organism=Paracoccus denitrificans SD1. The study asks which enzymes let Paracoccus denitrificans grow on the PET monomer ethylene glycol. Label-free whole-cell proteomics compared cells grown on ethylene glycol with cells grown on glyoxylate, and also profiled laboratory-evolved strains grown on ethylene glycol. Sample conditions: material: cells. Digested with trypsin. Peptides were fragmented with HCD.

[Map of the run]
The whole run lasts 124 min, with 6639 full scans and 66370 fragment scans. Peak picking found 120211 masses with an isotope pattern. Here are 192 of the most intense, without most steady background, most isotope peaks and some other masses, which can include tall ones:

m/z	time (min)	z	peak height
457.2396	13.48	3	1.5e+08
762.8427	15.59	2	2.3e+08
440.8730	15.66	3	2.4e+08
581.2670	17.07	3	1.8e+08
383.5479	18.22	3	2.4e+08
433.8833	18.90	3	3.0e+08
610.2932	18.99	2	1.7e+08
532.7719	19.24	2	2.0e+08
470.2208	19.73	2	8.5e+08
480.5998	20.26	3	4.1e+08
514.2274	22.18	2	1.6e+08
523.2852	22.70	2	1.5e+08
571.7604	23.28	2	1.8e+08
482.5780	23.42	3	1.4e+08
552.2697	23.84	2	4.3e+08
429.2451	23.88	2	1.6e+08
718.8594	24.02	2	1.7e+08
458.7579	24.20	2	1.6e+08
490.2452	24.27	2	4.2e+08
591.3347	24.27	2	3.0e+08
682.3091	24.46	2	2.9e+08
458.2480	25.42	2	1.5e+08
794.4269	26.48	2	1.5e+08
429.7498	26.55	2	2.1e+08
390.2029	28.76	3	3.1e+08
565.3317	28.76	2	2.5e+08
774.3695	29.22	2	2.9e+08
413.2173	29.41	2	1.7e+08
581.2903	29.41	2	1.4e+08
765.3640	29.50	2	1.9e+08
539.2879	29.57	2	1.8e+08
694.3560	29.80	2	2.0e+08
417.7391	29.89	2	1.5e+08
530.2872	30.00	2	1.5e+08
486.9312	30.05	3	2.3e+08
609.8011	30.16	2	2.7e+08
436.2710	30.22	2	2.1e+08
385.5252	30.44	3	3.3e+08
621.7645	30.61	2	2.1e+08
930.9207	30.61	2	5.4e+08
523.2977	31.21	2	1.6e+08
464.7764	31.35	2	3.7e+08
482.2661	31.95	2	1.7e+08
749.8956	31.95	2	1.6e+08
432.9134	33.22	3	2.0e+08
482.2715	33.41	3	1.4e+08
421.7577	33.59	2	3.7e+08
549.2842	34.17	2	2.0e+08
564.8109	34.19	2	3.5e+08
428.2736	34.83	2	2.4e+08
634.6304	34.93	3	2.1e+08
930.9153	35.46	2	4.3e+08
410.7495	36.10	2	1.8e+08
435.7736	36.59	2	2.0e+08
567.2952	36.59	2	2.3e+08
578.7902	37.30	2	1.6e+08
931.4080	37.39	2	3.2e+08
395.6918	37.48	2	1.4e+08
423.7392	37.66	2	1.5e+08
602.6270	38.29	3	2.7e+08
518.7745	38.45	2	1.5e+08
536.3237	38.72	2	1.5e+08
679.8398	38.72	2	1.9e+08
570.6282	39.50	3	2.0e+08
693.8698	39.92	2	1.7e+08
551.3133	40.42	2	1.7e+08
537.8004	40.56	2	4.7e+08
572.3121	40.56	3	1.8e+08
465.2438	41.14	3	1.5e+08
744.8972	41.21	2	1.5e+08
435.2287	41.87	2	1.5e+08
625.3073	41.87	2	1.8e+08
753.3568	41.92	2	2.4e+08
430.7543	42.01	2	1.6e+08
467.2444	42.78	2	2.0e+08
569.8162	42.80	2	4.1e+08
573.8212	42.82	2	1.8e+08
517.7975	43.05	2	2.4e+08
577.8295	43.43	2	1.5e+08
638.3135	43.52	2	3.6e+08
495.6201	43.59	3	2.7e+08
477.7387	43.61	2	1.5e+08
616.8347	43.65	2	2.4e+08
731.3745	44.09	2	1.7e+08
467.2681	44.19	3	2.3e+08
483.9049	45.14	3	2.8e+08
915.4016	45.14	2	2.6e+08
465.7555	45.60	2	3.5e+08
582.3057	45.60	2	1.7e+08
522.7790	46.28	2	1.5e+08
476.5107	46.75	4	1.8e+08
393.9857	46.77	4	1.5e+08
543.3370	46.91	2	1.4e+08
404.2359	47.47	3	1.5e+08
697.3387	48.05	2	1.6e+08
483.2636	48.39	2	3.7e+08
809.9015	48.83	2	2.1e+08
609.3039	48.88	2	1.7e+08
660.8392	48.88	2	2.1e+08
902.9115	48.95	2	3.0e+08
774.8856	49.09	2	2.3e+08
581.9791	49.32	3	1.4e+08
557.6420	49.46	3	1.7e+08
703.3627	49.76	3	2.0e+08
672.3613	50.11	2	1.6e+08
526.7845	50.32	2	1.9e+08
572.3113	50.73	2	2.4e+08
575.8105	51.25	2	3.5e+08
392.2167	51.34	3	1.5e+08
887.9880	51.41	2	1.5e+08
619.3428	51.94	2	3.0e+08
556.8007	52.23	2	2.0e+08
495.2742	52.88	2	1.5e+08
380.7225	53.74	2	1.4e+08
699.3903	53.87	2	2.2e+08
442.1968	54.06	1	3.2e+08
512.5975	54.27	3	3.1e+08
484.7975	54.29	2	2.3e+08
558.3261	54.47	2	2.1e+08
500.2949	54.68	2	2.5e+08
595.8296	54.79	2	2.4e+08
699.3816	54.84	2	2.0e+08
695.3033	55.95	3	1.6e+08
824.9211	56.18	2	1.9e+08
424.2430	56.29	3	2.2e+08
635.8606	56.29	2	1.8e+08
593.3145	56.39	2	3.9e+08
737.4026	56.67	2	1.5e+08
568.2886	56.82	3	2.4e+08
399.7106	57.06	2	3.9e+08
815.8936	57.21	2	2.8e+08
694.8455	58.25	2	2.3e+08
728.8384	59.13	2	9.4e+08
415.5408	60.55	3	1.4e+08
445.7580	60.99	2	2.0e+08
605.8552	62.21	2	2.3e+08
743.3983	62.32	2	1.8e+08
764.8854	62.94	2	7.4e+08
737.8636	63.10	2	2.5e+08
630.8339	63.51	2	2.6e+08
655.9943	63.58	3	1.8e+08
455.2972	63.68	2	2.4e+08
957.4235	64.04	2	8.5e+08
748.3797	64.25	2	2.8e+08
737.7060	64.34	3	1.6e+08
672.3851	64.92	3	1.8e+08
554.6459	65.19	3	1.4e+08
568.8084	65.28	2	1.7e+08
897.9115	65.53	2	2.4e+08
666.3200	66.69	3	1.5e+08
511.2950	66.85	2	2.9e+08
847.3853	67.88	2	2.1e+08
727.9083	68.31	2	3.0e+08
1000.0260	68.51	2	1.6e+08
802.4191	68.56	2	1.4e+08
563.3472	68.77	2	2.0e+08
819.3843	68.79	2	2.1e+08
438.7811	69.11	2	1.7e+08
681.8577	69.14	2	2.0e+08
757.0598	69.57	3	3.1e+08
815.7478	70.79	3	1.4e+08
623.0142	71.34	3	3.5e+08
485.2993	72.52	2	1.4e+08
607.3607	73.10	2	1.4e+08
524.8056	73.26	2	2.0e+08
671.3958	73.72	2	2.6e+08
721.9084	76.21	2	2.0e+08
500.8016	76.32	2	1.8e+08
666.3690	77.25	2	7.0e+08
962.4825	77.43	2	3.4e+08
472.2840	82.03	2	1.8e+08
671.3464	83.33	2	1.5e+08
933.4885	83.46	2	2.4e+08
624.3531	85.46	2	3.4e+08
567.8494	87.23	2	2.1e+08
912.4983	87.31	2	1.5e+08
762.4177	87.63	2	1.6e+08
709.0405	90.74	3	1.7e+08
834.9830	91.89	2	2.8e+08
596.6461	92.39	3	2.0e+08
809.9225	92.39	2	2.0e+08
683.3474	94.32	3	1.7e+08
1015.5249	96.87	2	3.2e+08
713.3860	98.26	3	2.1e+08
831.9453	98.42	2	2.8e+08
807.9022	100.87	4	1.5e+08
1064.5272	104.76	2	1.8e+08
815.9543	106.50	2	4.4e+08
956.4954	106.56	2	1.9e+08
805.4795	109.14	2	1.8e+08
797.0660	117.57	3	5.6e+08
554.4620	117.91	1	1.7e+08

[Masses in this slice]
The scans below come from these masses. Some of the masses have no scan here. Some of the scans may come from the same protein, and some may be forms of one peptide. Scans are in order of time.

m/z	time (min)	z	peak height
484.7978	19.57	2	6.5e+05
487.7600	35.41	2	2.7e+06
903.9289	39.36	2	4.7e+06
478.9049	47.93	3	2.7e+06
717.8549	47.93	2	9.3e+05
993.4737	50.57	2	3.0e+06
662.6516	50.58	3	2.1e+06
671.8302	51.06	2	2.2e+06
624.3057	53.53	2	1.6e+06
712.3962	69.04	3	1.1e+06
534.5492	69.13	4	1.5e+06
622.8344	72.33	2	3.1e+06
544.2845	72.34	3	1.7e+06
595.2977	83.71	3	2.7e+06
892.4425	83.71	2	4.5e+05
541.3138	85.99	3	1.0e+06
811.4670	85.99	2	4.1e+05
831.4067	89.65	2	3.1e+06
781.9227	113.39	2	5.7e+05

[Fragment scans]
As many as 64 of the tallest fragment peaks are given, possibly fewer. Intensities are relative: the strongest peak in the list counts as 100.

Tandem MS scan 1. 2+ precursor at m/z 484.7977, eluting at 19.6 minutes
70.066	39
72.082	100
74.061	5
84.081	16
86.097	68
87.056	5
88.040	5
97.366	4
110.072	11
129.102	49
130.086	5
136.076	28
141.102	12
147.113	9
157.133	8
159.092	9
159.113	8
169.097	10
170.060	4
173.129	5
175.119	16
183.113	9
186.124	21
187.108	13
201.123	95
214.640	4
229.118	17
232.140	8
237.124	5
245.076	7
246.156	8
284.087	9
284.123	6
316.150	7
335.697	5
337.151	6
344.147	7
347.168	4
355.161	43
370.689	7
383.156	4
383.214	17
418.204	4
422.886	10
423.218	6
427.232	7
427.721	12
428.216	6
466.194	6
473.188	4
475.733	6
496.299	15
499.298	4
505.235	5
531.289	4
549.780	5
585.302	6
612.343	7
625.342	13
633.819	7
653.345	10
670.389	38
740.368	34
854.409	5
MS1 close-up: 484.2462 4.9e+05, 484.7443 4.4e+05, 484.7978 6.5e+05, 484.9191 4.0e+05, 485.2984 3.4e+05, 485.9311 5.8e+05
Top candidate: LGKPLGVER 80%
Source protein: MOSC domain containing protein (Pden_0878, A1B0E5), if the peptide is right
Interpreted peaks: 175.119 [y_1] | 670.389 [y_6] | 335.697 [y_6++] | 70.066 [Imm-P] | 72.082 [Imm-V] | 84.081 [Imm-K-NH3] | 86.097 [Imm-L/I]

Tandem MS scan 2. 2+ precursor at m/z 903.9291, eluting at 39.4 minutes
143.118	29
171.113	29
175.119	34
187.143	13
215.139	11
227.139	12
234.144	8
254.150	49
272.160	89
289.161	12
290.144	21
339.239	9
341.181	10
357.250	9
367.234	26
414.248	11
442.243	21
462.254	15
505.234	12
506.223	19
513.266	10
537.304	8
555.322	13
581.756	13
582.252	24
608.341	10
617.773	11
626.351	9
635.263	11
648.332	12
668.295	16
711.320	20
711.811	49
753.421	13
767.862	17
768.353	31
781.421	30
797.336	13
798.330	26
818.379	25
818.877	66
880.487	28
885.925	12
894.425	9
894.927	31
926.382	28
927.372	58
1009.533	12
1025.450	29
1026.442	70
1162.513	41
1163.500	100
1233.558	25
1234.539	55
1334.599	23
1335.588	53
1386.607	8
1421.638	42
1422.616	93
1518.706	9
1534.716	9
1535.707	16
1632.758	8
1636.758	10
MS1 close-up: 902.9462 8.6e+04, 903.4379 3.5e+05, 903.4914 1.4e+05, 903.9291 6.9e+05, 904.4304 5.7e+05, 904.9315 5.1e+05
Top candidate: unassigned

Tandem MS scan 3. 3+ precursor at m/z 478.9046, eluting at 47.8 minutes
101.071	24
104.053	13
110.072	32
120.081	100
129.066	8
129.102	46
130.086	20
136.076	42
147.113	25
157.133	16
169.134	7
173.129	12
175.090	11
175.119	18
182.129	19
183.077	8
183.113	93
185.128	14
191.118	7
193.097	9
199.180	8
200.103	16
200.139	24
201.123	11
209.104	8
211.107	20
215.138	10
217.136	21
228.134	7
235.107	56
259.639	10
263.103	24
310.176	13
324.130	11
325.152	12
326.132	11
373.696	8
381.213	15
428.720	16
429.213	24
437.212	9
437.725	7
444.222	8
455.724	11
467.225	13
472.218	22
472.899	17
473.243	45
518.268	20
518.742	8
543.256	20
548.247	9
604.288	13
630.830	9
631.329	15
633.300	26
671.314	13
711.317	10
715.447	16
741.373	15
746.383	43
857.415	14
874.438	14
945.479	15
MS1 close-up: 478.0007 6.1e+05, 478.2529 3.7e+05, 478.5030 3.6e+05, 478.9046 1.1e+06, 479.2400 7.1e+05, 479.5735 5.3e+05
Top candidate: QVDFAQLDHAYK 99%
Source protein: Uncharacterized protein (Pden_0919, A1B0I6)
Interpreted peaks: 147.113 [y_1] | 310.176 [y_2] | 381.213 [y_3] | 518.268 [y_4] | 259.639 [y_4++] | 633.300 [y_5] | 746.383 [y_6] | 373.696 [y_6++] | 874.438 [y_7] | 437.725 [y_7++] | 945.479 [y_8] | 473.243 [y_8++] | 604.288 [y_10++] | 228.134 [b_2] | 129.102 [y_1-H2O] | 130.086 [y_1-NH3] | 857.415 [y_7-NH3] | 428.720 [y_7-H2O++] | 429.213 [y_7-NH3++] | 211.107 [b_2-NH3] | 325.152 [b_3-H2O] | 326.132 [b_3-NH3] | 472.218 [b_4-H2O] | 543.256 [b_5-H2O] | 671.314 [b_6-H2O] | 518.742 [b_9-H2O++] | 101.071 [a_1] | 200.139 [a_2] | 472.899 [parent-H2O+++] | 200.103 [int AQ] | 209.104 [int HA] | 235.107 [int AY] | 263.103 [int DF] | 324.130 [int DHA] | 437.212 [int LDHA] | 110.072 [Imm-H] | 120.081 [Imm-F] | 136.076 [Imm-Y]

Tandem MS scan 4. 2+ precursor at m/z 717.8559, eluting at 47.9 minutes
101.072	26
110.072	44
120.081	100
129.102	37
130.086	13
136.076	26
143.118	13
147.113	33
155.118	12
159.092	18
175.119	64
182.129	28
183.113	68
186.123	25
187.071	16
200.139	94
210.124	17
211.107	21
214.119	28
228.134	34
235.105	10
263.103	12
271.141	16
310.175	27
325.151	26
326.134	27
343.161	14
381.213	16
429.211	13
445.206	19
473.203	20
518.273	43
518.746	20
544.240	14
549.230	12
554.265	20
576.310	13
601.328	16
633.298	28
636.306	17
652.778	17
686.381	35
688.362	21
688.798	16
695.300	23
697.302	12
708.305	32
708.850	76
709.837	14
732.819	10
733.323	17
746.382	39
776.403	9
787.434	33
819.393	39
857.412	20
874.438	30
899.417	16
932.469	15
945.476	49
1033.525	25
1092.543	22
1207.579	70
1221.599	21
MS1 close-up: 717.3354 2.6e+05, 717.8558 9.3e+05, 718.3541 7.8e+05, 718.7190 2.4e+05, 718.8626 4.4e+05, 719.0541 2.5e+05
Same neutral mass as scan 3, at another charge and at about the same time. Recurring here: scan 3's y_1, y_2, y_3, y_4, y_5, y_6, y_7 and y_8.
Top candidate: QVDFAQLDHAYK 99%
Source protein: Uncharacterized protein (Pden_0919, A1B0I6)
Interpreted peaks: 147.113 [y_1] | 310.175 [y_2] | 381.213 [y_3] | 518.273 [y_4] | 633.298 [y_5] | 746.382 [y_6] | 874.438 [y_7] | 945.476 [y_8] | 1092.543 [y_9] | 1207.579 [y_10] | 228.134 [b_2] | 343.161 [b_3] | 129.102 [y_1-H2O] | 130.086 [y_1-NH3] | 857.412 [y_7-NH3] | 429.211 [y_7-NH3++] | 210.124 [b_2-H2O] | 211.107 [b_2-NH3] | 325.151 [b_3-H2O] | 326.134 [b_3-NH3] | 473.203 [b_4-NH3] | 544.240 [b_5-NH3] | 899.417 [b_8-H2O] | 518.746 [b_9-H2O++] | 554.265 [b_10-H2O++] | 101.072 [a_1] | 200.139 [a_2] | 708.850 [parent-H2O++] | 235.105 [int AY] | 263.103 [int DF] | 110.072 [Imm-H] | 120.081 [Imm-F] | 136.076 [Imm-Y]

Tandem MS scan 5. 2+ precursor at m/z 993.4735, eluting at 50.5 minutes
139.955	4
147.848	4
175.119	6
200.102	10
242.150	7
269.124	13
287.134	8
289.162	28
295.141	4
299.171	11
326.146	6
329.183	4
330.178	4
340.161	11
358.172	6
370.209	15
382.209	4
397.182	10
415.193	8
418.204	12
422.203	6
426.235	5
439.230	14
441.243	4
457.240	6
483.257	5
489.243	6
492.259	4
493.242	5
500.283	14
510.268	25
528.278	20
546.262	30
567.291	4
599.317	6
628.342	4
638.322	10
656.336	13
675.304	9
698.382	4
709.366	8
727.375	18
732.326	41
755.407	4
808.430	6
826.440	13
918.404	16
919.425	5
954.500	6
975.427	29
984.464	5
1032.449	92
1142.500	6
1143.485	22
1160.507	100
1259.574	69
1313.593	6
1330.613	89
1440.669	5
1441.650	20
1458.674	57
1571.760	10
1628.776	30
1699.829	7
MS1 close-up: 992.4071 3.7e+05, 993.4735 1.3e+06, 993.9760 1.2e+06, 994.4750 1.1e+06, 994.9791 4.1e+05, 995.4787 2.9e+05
Top candidate: GAASAGLQAVQGGWGEGAEGGR 99%
Source protein: MOSC domain containing protein (Pden_0878, A1B0E5)
Interpreted peaks: 175.119 [y_1] | 289.162 [y_3] | 418.204 [y_4] | 489.243 [y_5] | 546.262 [y_6] | 675.304 [y_7] | 732.326 [y_8] | 918.404 [y_9] | 975.427 [y_10] | 1032.449 [y_11] | 1160.507 [y_12] | 1259.574 [y_13] | 1330.613 [y_14] | 1458.674 [y_15] | 1571.760 [y_16] | 1628.776 [y_17] | 200.102 [b_3] | 287.134 [b_4] | 358.172 [b_5] | 415.193 [b_6] | 528.278 [b_7] | 656.336 [b_8] | 727.375 [b_9] | 826.440 [b_10] | 954.500 [b_11] | 1142.500 [y_12-H2O] | 1143.485 [y_12-NH3] | 1313.593 [y_14-NH3] | 1441.650 [y_15-NH3] | 269.124 [b_4-H2O] | 340.161 [b_5-H2O] | 397.182 [b_6-H2O] | 510.268 [b_7-H2O] | 638.322 [b_8-H2O] | 709.366 [b_9-H2O] | 808.430 [b_10-H2O] | 330.178 [a_5] | 500.283 [a_7] | 628.342 [a_8] | 984.464 [parent-H2O++] | 242.150 [int LQ] | 299.171 [int GLQ] | 329.183 [int SAGL] | 370.209 [int AGLQ]

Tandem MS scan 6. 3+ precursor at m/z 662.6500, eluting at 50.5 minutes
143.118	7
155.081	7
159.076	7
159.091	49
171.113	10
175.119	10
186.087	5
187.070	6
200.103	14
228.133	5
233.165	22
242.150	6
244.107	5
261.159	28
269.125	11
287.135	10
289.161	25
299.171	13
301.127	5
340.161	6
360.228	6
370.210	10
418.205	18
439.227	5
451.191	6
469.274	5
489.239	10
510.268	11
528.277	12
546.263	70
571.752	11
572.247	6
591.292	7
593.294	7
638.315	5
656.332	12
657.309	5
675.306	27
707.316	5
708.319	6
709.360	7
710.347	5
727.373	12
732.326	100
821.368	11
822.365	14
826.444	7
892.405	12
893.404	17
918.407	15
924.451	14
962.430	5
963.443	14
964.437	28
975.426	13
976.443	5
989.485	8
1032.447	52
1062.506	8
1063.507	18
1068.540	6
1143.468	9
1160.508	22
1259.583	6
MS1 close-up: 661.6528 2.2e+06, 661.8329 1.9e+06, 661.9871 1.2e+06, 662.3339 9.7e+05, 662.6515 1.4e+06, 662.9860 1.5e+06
The same neutral mass as scan 5, at another charge and at about the same time. The peaks in common include that scan's y_6, y_7, y_8, y_9, y_10, y_11, y_12 and y_13.
Top candidate: GAASAGLQAVQGGWGEGAEGGR 99%
Source protein: MOSC domain containing protein (Pden_0878, A1B0E5)
Interpreted peaks: 175.119 [y_1] | 289.161 [y_3] | 418.205 [y_4] | 489.239 [y_5] | 546.263 [y_6] | 675.306 [y_7] | 732.326 [y_8] | 918.407 [y_9] | 975.426 [y_10] | 1032.447 [y_11] | 1160.508 [y_12] | 1259.583 [y_13] | 200.103 [b_3] | 287.135 [b_4] | 528.277 [b_7] | 656.332 [b_8] | 727.373 [b_9] | 826.444 [b_10] | 1068.540 [b_13] | 451.191 [y_9-NH3++] | 571.752 [y_12-H2O++] | 572.247 [y_12-NH3++] | 269.125 [b_4-H2O] | 340.161 [b_5-H2O] | 510.268 [b_7-H2O] | 709.360 [b_9-H2O] | 710.347 [b_9-NH3] | 143.118 [int GL-CO] | 159.076 [int AS] | 171.113 [int GL] | 186.087 [int QG] | 187.070 [int GE] | 228.133 [int VQ] | 242.150 [int LQ] | 244.107 [int GW] | 299.171 [int GLQ] | 301.127 [int GGW] | 370.210 [int AGLQ] | 159.091 [Imm-W]

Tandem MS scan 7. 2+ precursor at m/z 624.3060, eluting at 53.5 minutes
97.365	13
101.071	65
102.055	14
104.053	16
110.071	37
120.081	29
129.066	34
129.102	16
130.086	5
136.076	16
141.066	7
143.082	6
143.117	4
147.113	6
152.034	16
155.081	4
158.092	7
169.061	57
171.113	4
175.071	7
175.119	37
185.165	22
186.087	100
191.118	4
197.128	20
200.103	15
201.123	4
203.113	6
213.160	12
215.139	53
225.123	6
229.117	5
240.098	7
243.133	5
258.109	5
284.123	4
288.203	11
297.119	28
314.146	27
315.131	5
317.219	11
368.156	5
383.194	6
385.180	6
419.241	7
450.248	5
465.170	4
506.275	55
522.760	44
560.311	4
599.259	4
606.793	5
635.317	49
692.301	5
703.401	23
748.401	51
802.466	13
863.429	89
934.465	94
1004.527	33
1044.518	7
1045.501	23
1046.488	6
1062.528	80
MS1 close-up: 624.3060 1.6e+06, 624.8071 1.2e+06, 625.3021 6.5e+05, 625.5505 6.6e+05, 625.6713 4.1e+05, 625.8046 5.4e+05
Top candidate: GQQADLESMLR 99%
Source protein: Uncharacterized protein (Pden_0919, A1B0I6)
Interpreted peaks: 175.119 [y_1] | 288.203 [y_2] | 419.241 [y_3] | 506.275 [y_4] | 635.317 [y_5] | 748.401 [y_6] | 863.429 [y_7] | 934.465 [y_8] | 1062.528 [y_9] | 186.087 [b_2] | 314.146 [b_3] | 385.180 [b_4] | 1044.518 [y_9-H2O] | 1045.501 [y_9-NH3] | 522.760 [y_9-H2O++] | 169.061 [b_2-NH3] | 297.119 [b_3-NH3] | 368.156 [b_4-NH3] | 158.092 [a_2] | 200.103 [int QA] | 201.123 [int DL-CO] | 215.139 [int LE-CO] | 225.123 [int LE-H2O] | 229.117 [int DL] | 243.133 [int LE] | 315.131 [int QAD] | 101.071 [Imm-Q] | 102.055 [Imm-E] | 104.053 [Imm-M]

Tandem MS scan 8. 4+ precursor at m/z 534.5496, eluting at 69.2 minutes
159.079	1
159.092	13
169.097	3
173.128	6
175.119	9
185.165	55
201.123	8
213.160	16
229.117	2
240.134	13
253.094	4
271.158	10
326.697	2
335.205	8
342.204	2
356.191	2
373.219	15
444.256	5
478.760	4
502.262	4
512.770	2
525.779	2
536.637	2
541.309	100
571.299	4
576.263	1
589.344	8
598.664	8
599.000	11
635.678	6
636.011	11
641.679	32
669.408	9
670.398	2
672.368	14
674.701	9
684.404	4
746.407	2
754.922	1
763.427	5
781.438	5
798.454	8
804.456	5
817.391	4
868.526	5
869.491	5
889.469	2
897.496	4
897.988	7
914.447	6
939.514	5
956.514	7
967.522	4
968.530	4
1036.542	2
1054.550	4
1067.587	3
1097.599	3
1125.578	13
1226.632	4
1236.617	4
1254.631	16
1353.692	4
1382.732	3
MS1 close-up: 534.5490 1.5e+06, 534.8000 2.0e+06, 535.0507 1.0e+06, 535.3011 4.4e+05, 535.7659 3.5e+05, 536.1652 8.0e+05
Top candidate: LVEWVRPLWSAEKPAPTR 99%
Source protein: MOSC domain containing protein (Pden_0878, A1B0E5)
Interpreted peaks: 175.119 [y_1] | 373.219 [y_3] | 444.256 [y_4] | 541.309 [y_5] | 271.158 [y_5++] | 669.408 [y_6] | 335.205 [y_6++] | 798.454 [y_7] | 869.491 [y_8] | 956.514 [y_9] | 478.760 [y_9++] | 754.922 [y_13++] | 804.456 [y_14++] | 536.637 [y_14+++] | 897.496 [y_15++] | 598.664 [y_15+++] | 641.679 [y_16+++] | 674.701 [y_17+++] | 213.160 [b_2] | 342.204 [b_3] | 356.191 [y_3-NH3] | 1125.578 [y_10-NH3] | 746.407 [y_13-NH3++] | 185.165 [a_2] | 169.097 [int PA] | 201.123 [int VE-CO] | 229.117 [int VE] | 571.299 [int EWVR] | 159.092 [Imm-W] | 599.000 [y_15+++ M+1]

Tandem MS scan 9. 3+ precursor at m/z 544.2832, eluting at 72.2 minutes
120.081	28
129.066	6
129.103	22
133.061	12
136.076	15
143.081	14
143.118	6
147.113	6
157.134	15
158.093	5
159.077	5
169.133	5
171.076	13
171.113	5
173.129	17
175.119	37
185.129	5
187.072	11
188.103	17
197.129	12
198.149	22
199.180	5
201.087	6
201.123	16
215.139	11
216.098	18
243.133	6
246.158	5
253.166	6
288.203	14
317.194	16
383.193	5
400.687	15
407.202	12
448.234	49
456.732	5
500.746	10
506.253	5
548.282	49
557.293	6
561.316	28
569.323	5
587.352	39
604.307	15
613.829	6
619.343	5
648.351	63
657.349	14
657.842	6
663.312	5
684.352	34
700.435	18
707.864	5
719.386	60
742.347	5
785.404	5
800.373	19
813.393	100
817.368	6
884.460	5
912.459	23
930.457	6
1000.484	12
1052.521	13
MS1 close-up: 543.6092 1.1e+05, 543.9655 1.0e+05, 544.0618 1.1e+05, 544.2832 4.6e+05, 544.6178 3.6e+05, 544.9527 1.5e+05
Top candidate: IRPMADEVASLMAAR 99%
Source protein: Uncharacterized protein (Pden_0919, A1B0I6)
Interpreted peaks: 175.119 [y_1] | 246.158 [y_2] | 317.194 [y_3] | 448.234 [y_4] | 561.316 [y_5] | 648.351 [y_6] | 719.386 [y_7] | 569.323 [b_5] | 684.352 [b_6] | 813.393 [b_7] | 407.202 [b_7++] | 912.459 [b_8] | 456.732 [b_8++] | 657.842 [b_12++] | 158.093 [y_1-NH3] | 930.457 [y_9-NH3] | 253.166 [b_2-NH3] | 1052.521 [b_10-H2O] | 143.081 [int AA] | 143.118 [int VA-CO] | 159.077 [int AS] | 171.113 [int VA] | 173.129 [int SL-CO] | 187.072 [int AD] | 201.123 [int SL]
Another precursor seems to contribute: NTTSLLSLHDPFER, 3+, precursor 543.95. Ions: 216.098 [b_2] | 548.282 [y_4] | 663.312 [y_5] | 800.373 [y_6] | 1000.484 [y_8]

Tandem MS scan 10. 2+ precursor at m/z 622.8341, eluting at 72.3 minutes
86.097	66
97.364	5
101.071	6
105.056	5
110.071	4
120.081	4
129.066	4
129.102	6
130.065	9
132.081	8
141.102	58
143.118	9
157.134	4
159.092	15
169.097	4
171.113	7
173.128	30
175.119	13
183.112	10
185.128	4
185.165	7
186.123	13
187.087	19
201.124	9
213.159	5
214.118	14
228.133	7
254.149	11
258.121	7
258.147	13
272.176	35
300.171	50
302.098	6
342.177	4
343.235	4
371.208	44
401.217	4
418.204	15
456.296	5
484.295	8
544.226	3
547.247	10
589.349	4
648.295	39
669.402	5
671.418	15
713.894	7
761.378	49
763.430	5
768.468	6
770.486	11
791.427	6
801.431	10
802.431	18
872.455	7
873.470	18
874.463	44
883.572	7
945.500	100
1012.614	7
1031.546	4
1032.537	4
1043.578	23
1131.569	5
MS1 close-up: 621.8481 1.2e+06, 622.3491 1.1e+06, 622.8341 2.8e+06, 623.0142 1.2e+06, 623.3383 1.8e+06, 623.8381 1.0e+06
Top candidate: LWALLTEGGER 99%
Source protein: MOSC domain containing protein (Pden_0878, A1B0E5)
Interpreted peaks: 175.119 [y_1] | 418.204 [y_4] | 547.247 [y_5] | 648.295 [y_6] | 761.378 [y_7] | 874.463 [y_8] | 945.500 [y_9] | 300.171 [b_2] | 371.208 [b_3] | 484.295 [b_4] | 272.176 [a_2] | 456.296 [a_4] | 157.134 [int AL-CO] | 185.128 [int AL] | 86.097 [Imm-L/I] | 159.092 [Imm-W]
Another precursor seems to contribute: GAVNVGDELEIVGIRPTK, 3+, precursor 623.01. Ions: 129.066 [b_2] | 228.133 [b_3] | 342.177 [b_4] | 671.418 [y_6] | 770.486 [y_7] | 883.572 [y_8] | 1012.614 [y_9]

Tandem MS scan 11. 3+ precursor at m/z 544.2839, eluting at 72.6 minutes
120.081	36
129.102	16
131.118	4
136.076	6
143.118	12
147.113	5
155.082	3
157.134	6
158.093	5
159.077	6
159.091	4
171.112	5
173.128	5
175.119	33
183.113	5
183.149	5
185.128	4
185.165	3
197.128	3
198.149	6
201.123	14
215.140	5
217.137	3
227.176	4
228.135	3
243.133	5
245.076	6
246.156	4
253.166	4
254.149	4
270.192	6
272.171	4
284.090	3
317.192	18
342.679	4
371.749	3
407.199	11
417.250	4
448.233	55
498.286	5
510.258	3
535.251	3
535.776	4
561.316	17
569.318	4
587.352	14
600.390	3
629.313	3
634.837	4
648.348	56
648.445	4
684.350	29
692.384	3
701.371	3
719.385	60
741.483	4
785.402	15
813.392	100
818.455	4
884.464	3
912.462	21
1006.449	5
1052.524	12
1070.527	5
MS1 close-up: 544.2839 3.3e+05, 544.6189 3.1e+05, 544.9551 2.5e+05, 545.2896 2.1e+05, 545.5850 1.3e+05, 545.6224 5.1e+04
The same precursor as scan 9 and at about the same time. The peaks in common include that scan's b_8, y_1, y_2, y_3, y_4, y_5, y_6 and y_7.
Top candidate: IRPMADEVASLMAAR 99%
Source protein: Uncharacterized protein (Pden_0919, A1B0I6)
Interpreted peaks: 175.119 [y_1] | 246.156 [y_2] | 317.192 [y_3] | 448.233 [y_4] | 561.316 [y_5] | 648.348 [y_6] | 719.385 [y_7] | 818.455 [y_8] | 270.192 [b_2] | 498.286 [b_4] | 569.318 [b_5] | 684.350 [b_6] | 342.679 [b_6++] | 813.392 [b_7] | 407.199 [b_7++] | 912.462 [b_8] | 1070.527 [b_10] | 158.093 [y_1-NH3] | 701.371 [y_7-H2O] | 253.166 [b_2-NH3] | 1052.524 [b_10-H2O] | 785.402 [a_7] | 884.464 [a_8] | 143.118 [int VA-CO] | 159.077 [int AS] | 171.112 [int VA] | 173.128 [int SL-CO] | 183.113 [int SL-H2O] | 201.123 [int SL] | 245.076 [int DE]

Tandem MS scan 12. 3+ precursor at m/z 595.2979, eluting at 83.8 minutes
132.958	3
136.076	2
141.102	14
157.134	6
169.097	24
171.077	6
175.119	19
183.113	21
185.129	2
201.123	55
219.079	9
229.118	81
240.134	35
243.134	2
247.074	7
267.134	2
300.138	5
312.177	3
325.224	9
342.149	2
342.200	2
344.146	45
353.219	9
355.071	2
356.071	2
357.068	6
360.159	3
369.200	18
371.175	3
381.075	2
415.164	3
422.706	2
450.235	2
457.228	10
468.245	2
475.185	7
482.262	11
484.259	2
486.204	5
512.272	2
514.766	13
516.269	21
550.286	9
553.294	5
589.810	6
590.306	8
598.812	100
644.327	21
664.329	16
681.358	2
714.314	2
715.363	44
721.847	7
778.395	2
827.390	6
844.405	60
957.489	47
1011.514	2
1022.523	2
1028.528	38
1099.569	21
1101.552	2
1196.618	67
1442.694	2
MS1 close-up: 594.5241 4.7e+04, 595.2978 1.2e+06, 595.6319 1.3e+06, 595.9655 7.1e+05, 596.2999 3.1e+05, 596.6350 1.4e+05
Top candidate: IDIDMPAALEAQFGHR 99%
Source protein: MOSC domain containing protein (Pden_0878, A1B0E5)
Interpreted peaks: 175.119 [y_1] | 312.177 [y_2] | 369.200 [y_3] | 516.269 [y_4] | 644.327 [y_5] | 715.363 [y_6] | 844.405 [y_7] | 422.706 [y_7++] | 957.489 [y_8] | 1028.528 [y_9] | 514.766 [y_9++] | 1099.569 [y_10] | 550.286 [y_10++] | 1196.618 [y_11] | 598.812 [y_11++] | 664.329 [y_12++] | 1442.694 [y_13] | 721.847 [y_13++] | 778.395 [y_14++] | 229.118 [b_2] | 342.200 [b_3] | 457.228 [b_4] | 827.390 [b_8] | 589.810 [y_11-H2O++] | 201.123 [a_2] | 141.102 [int PA-CO] | 157.134 [int AL-CO] | 169.097 [int PA] | 185.129 [int AL] | 219.079 [int DM-CO] | 240.134 [int PAA] | 243.134 [int LE] | 247.074 [int DM] | 300.138 [int MPA] | 344.146 [int DID] | 353.219 [int PAAL] | 360.159 [int IDM] | 371.175 [int MPAA] | 415.164 [int DMPA] | 475.185 [int DIDM] | 482.262 [int PAALE] | 553.294 [int PAALEA] | 590.306 [y_11-H2O++ M+1]

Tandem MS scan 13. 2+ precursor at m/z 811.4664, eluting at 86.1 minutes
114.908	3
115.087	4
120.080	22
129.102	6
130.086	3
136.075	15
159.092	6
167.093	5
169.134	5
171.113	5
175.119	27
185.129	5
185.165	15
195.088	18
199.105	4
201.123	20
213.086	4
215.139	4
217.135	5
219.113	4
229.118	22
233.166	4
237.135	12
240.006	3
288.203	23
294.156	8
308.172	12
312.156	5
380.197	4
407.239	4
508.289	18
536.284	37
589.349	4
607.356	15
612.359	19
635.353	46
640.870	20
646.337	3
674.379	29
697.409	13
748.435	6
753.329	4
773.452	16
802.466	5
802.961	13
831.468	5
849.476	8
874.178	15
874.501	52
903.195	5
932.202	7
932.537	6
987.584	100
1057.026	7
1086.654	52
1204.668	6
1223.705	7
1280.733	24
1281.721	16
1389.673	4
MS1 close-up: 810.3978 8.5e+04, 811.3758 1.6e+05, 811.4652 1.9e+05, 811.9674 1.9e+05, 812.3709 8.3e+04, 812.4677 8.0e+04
Top candidate: DLIGHVLTVGTVELR 99%
Source protein: MOSC domain containing protein (Pden_0878, A1B0E5)
Interpreted peaks: 175.119 [y_1] | 288.203 [y_2] | 674.379 [y_6] | 773.452 [y_7] | 874.501 [y_8] | 987.584 [y_9] | 1086.654 [y_10] | 1223.705 [y_11] | 612.359 [y_11++] | 1280.733 [y_12] | 640.870 [y_12++] | 697.409 [y_13++] | 229.118 [b_2] | 536.284 [b_5] | 635.353 [b_6] | 748.435 [b_7] | 849.476 [b_8] | 831.468 [b_8-H2O] | 201.123 [a_2] | 508.289 [a_5] | 607.356 [a_6] | 802.466 [parent-H2O++] | 802.961 [parent-NH3++] | 167.093 [int GH-CO] | 171.113 [int IG] | 195.088 [int GH] | 215.139 [int LT] | 237.135 [int HV] | 294.156 [int GHV] | 308.172 [int IGH] | 407.239 [int IGHV]

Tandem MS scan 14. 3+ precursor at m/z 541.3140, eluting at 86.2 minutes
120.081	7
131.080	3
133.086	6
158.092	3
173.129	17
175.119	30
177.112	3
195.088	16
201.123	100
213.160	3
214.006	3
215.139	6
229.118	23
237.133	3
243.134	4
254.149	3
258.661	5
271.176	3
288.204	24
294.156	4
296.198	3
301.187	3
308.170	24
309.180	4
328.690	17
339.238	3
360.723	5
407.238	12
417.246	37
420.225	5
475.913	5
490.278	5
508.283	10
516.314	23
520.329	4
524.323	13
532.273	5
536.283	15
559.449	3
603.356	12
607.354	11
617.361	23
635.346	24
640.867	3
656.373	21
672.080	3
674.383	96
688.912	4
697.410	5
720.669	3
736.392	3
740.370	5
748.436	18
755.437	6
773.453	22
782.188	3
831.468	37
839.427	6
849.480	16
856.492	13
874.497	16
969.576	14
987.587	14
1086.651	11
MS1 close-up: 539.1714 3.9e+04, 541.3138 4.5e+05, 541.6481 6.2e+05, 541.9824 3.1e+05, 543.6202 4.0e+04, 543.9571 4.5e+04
Same neutral mass as scan 13, at another charge and at about the same time. Shared peaks include scan 13's y_2, y_6, y_7, y_8, y_9, y_10, y_12++ and y_13++.
Top candidate: DLIGHVLTVGTVELR 99%
Source protein: MOSC domain containing protein (Pden_0878, A1B0E5)
Interpreted peaks: 175.119 [y_1] | 288.204 [y_2] | 417.246 [y_3] | 516.314 [y_4] | 258.661 [y_4++] | 617.361 [y_5] | 309.180 [y_5++] | 674.383 [y_6] | 773.453 [y_7] | 874.497 [y_8] | 987.587 [y_9] | 1086.651 [y_10] | 640.867 [y_12++] | 697.410 [y_13++] | 229.118 [b_2] | 536.283 [b_5] | 635.346 [b_6] | 748.436 [b_7] | 849.480 [b_8] | 158.092 [y_1-NH3] | 271.176 [y_2-NH3] | 656.373 [y_6-H2O] | 328.690 [y_6-H2O++] | 755.437 [y_7-H2O] | 856.492 [y_8-H2O] | 969.576 [y_9-H2O] | 831.468 [b_8-H2O] | 201.123 [a_2] | 508.283 [a_5] | 607.354 [a_6] | 195.088 [int GH] | 213.160 [int VL] | 215.139 [int LT] | 237.133 [int HV] | 243.134 [int EL] | 294.156 [int GHV] | 308.170 [int IGH] | 407.238 [int IGHV]

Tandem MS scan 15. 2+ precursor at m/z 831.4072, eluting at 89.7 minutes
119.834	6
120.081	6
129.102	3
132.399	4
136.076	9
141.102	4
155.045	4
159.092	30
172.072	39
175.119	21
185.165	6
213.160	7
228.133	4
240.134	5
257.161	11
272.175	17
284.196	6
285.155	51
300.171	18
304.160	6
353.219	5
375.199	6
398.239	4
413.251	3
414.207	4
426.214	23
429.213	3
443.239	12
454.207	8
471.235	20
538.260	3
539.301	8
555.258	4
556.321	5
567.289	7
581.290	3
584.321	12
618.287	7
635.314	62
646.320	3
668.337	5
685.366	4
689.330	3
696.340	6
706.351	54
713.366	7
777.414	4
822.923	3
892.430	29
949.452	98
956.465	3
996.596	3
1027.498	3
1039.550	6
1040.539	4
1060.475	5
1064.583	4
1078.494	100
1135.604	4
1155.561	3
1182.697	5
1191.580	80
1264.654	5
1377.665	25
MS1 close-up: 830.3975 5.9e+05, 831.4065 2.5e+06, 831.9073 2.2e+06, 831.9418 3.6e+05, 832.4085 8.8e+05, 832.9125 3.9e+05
Top candidate: GNLWLEGWAPYAER 99%
Source protein: MOSC domain containing protein (Pden_0878, A1B0E5)
Interpreted peaks: 175.119 [y_1] | 304.160 [y_2] | 375.199 [y_3] | 538.260 [y_4] | 635.314 [y_5] | 706.351 [y_6] | 892.430 [y_7] | 949.452 [y_8] | 1078.494 [y_9] | 1191.580 [y_10] | 1377.665 [y_11] | 689.330 [y_11++] | 172.072 [b_2] | 285.155 [b_3] | 471.235 [b_4] | 584.321 [b_5] | 713.366 [b_6] | 956.465 [b_8] | 1027.498 [b_9] | 618.287 [y_5-NH3] | 1060.475 [y_9-H2O] | 155.045 [b_2-NH3] | 454.207 [b_4-NH3] | 567.289 [b_5-NH3] | 696.340 [b_6-NH3] | 257.161 [a_3] | 443.239 [a_4] | 556.321 [a_5] | 685.366 [a_6] | 228.133 [int NL] | 272.175 [int LW-CO] | 300.171 [int LW] | 413.251 [int LWL] | 429.213 [int WLE] | 136.076 [Imm-Y] | 159.092 [Imm-W]

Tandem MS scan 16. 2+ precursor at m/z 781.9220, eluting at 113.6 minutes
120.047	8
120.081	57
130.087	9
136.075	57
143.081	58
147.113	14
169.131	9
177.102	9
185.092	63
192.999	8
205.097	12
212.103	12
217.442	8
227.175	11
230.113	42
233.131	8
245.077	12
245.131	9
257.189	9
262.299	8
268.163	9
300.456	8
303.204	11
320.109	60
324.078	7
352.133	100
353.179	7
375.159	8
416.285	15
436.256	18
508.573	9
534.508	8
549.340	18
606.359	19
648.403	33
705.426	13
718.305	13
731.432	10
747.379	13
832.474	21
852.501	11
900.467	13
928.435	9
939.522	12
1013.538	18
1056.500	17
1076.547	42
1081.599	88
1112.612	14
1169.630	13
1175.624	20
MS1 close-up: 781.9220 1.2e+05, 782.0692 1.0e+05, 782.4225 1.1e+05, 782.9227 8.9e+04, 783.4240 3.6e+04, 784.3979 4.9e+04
Top candidate: none found

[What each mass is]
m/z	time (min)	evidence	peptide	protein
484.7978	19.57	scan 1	LGKPLGVER (uncertain)	MOSC domain containing protein (A1B0E5), if the peptide is right
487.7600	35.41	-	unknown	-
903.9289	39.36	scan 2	unknown	-
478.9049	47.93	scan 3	QVDFAQLDHAYK	Uncharacterized protein (A1B0I6)
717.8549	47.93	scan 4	QVDFAQLDHAYK	Uncharacterized protein (A1B0I6)
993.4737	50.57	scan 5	GAASAGLQAVQGGWGEGAEGGR	MOSC domain containing protein (A1B0E5)
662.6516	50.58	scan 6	GAASAGLQAVQGGWGEGAEGGR	MOSC domain containing protein (A1B0E5)
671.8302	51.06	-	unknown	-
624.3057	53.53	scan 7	GQQADLESMLR	Uncharacterized protein (A1B0I6)
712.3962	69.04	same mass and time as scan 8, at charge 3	LVEWVRPLWSAEKPAPTR	MOSC domain containing protein (A1B0E5)
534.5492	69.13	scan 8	LVEWVRPLWSAEKPAPTR	MOSC domain containing protein (A1B0E5)
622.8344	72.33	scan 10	LWALLTEGGER	MOSC domain containing protein (A1B0E5)
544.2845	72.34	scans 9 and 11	IRPMADEVASLMAAR	Uncharacterized protein (A1B0I6)
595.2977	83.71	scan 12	IDIDMPAALEAQFGHR	MOSC domain containing protein (A1B0E5)
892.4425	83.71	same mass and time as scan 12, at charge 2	IDIDMPAALEAQFGHR	MOSC domain containing protein (A1B0E5)
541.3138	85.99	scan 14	DLIGHVLTVGTVELR	MOSC domain containing protein (A1B0E5)
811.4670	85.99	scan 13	DLIGHVLTVGTVELR	MOSC domain containing protein (A1B0E5)
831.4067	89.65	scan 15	GNLWLEGWAPYAER	MOSC domain containing protein (A1B0E5)
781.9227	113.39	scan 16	unknown	-

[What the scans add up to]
- Scans 3, 4, 7, 9 and 11: 3 peptides of Uncharacterized protein (Pden_0919, A1B0I6). These scans cover residues 6-20, 27-37 and 69-80 of its 127 residues.
- Scans 5, 6, 8, 10, 12, 13, 14 and 15: 6 peptides of MOSC domain containing protein (Pden_0878, A1B0E5). These scans cover residues 37-47, 65-86, 108-125, 167-195 and 215-230 of its 252 residues. Scan 1 may belong here too.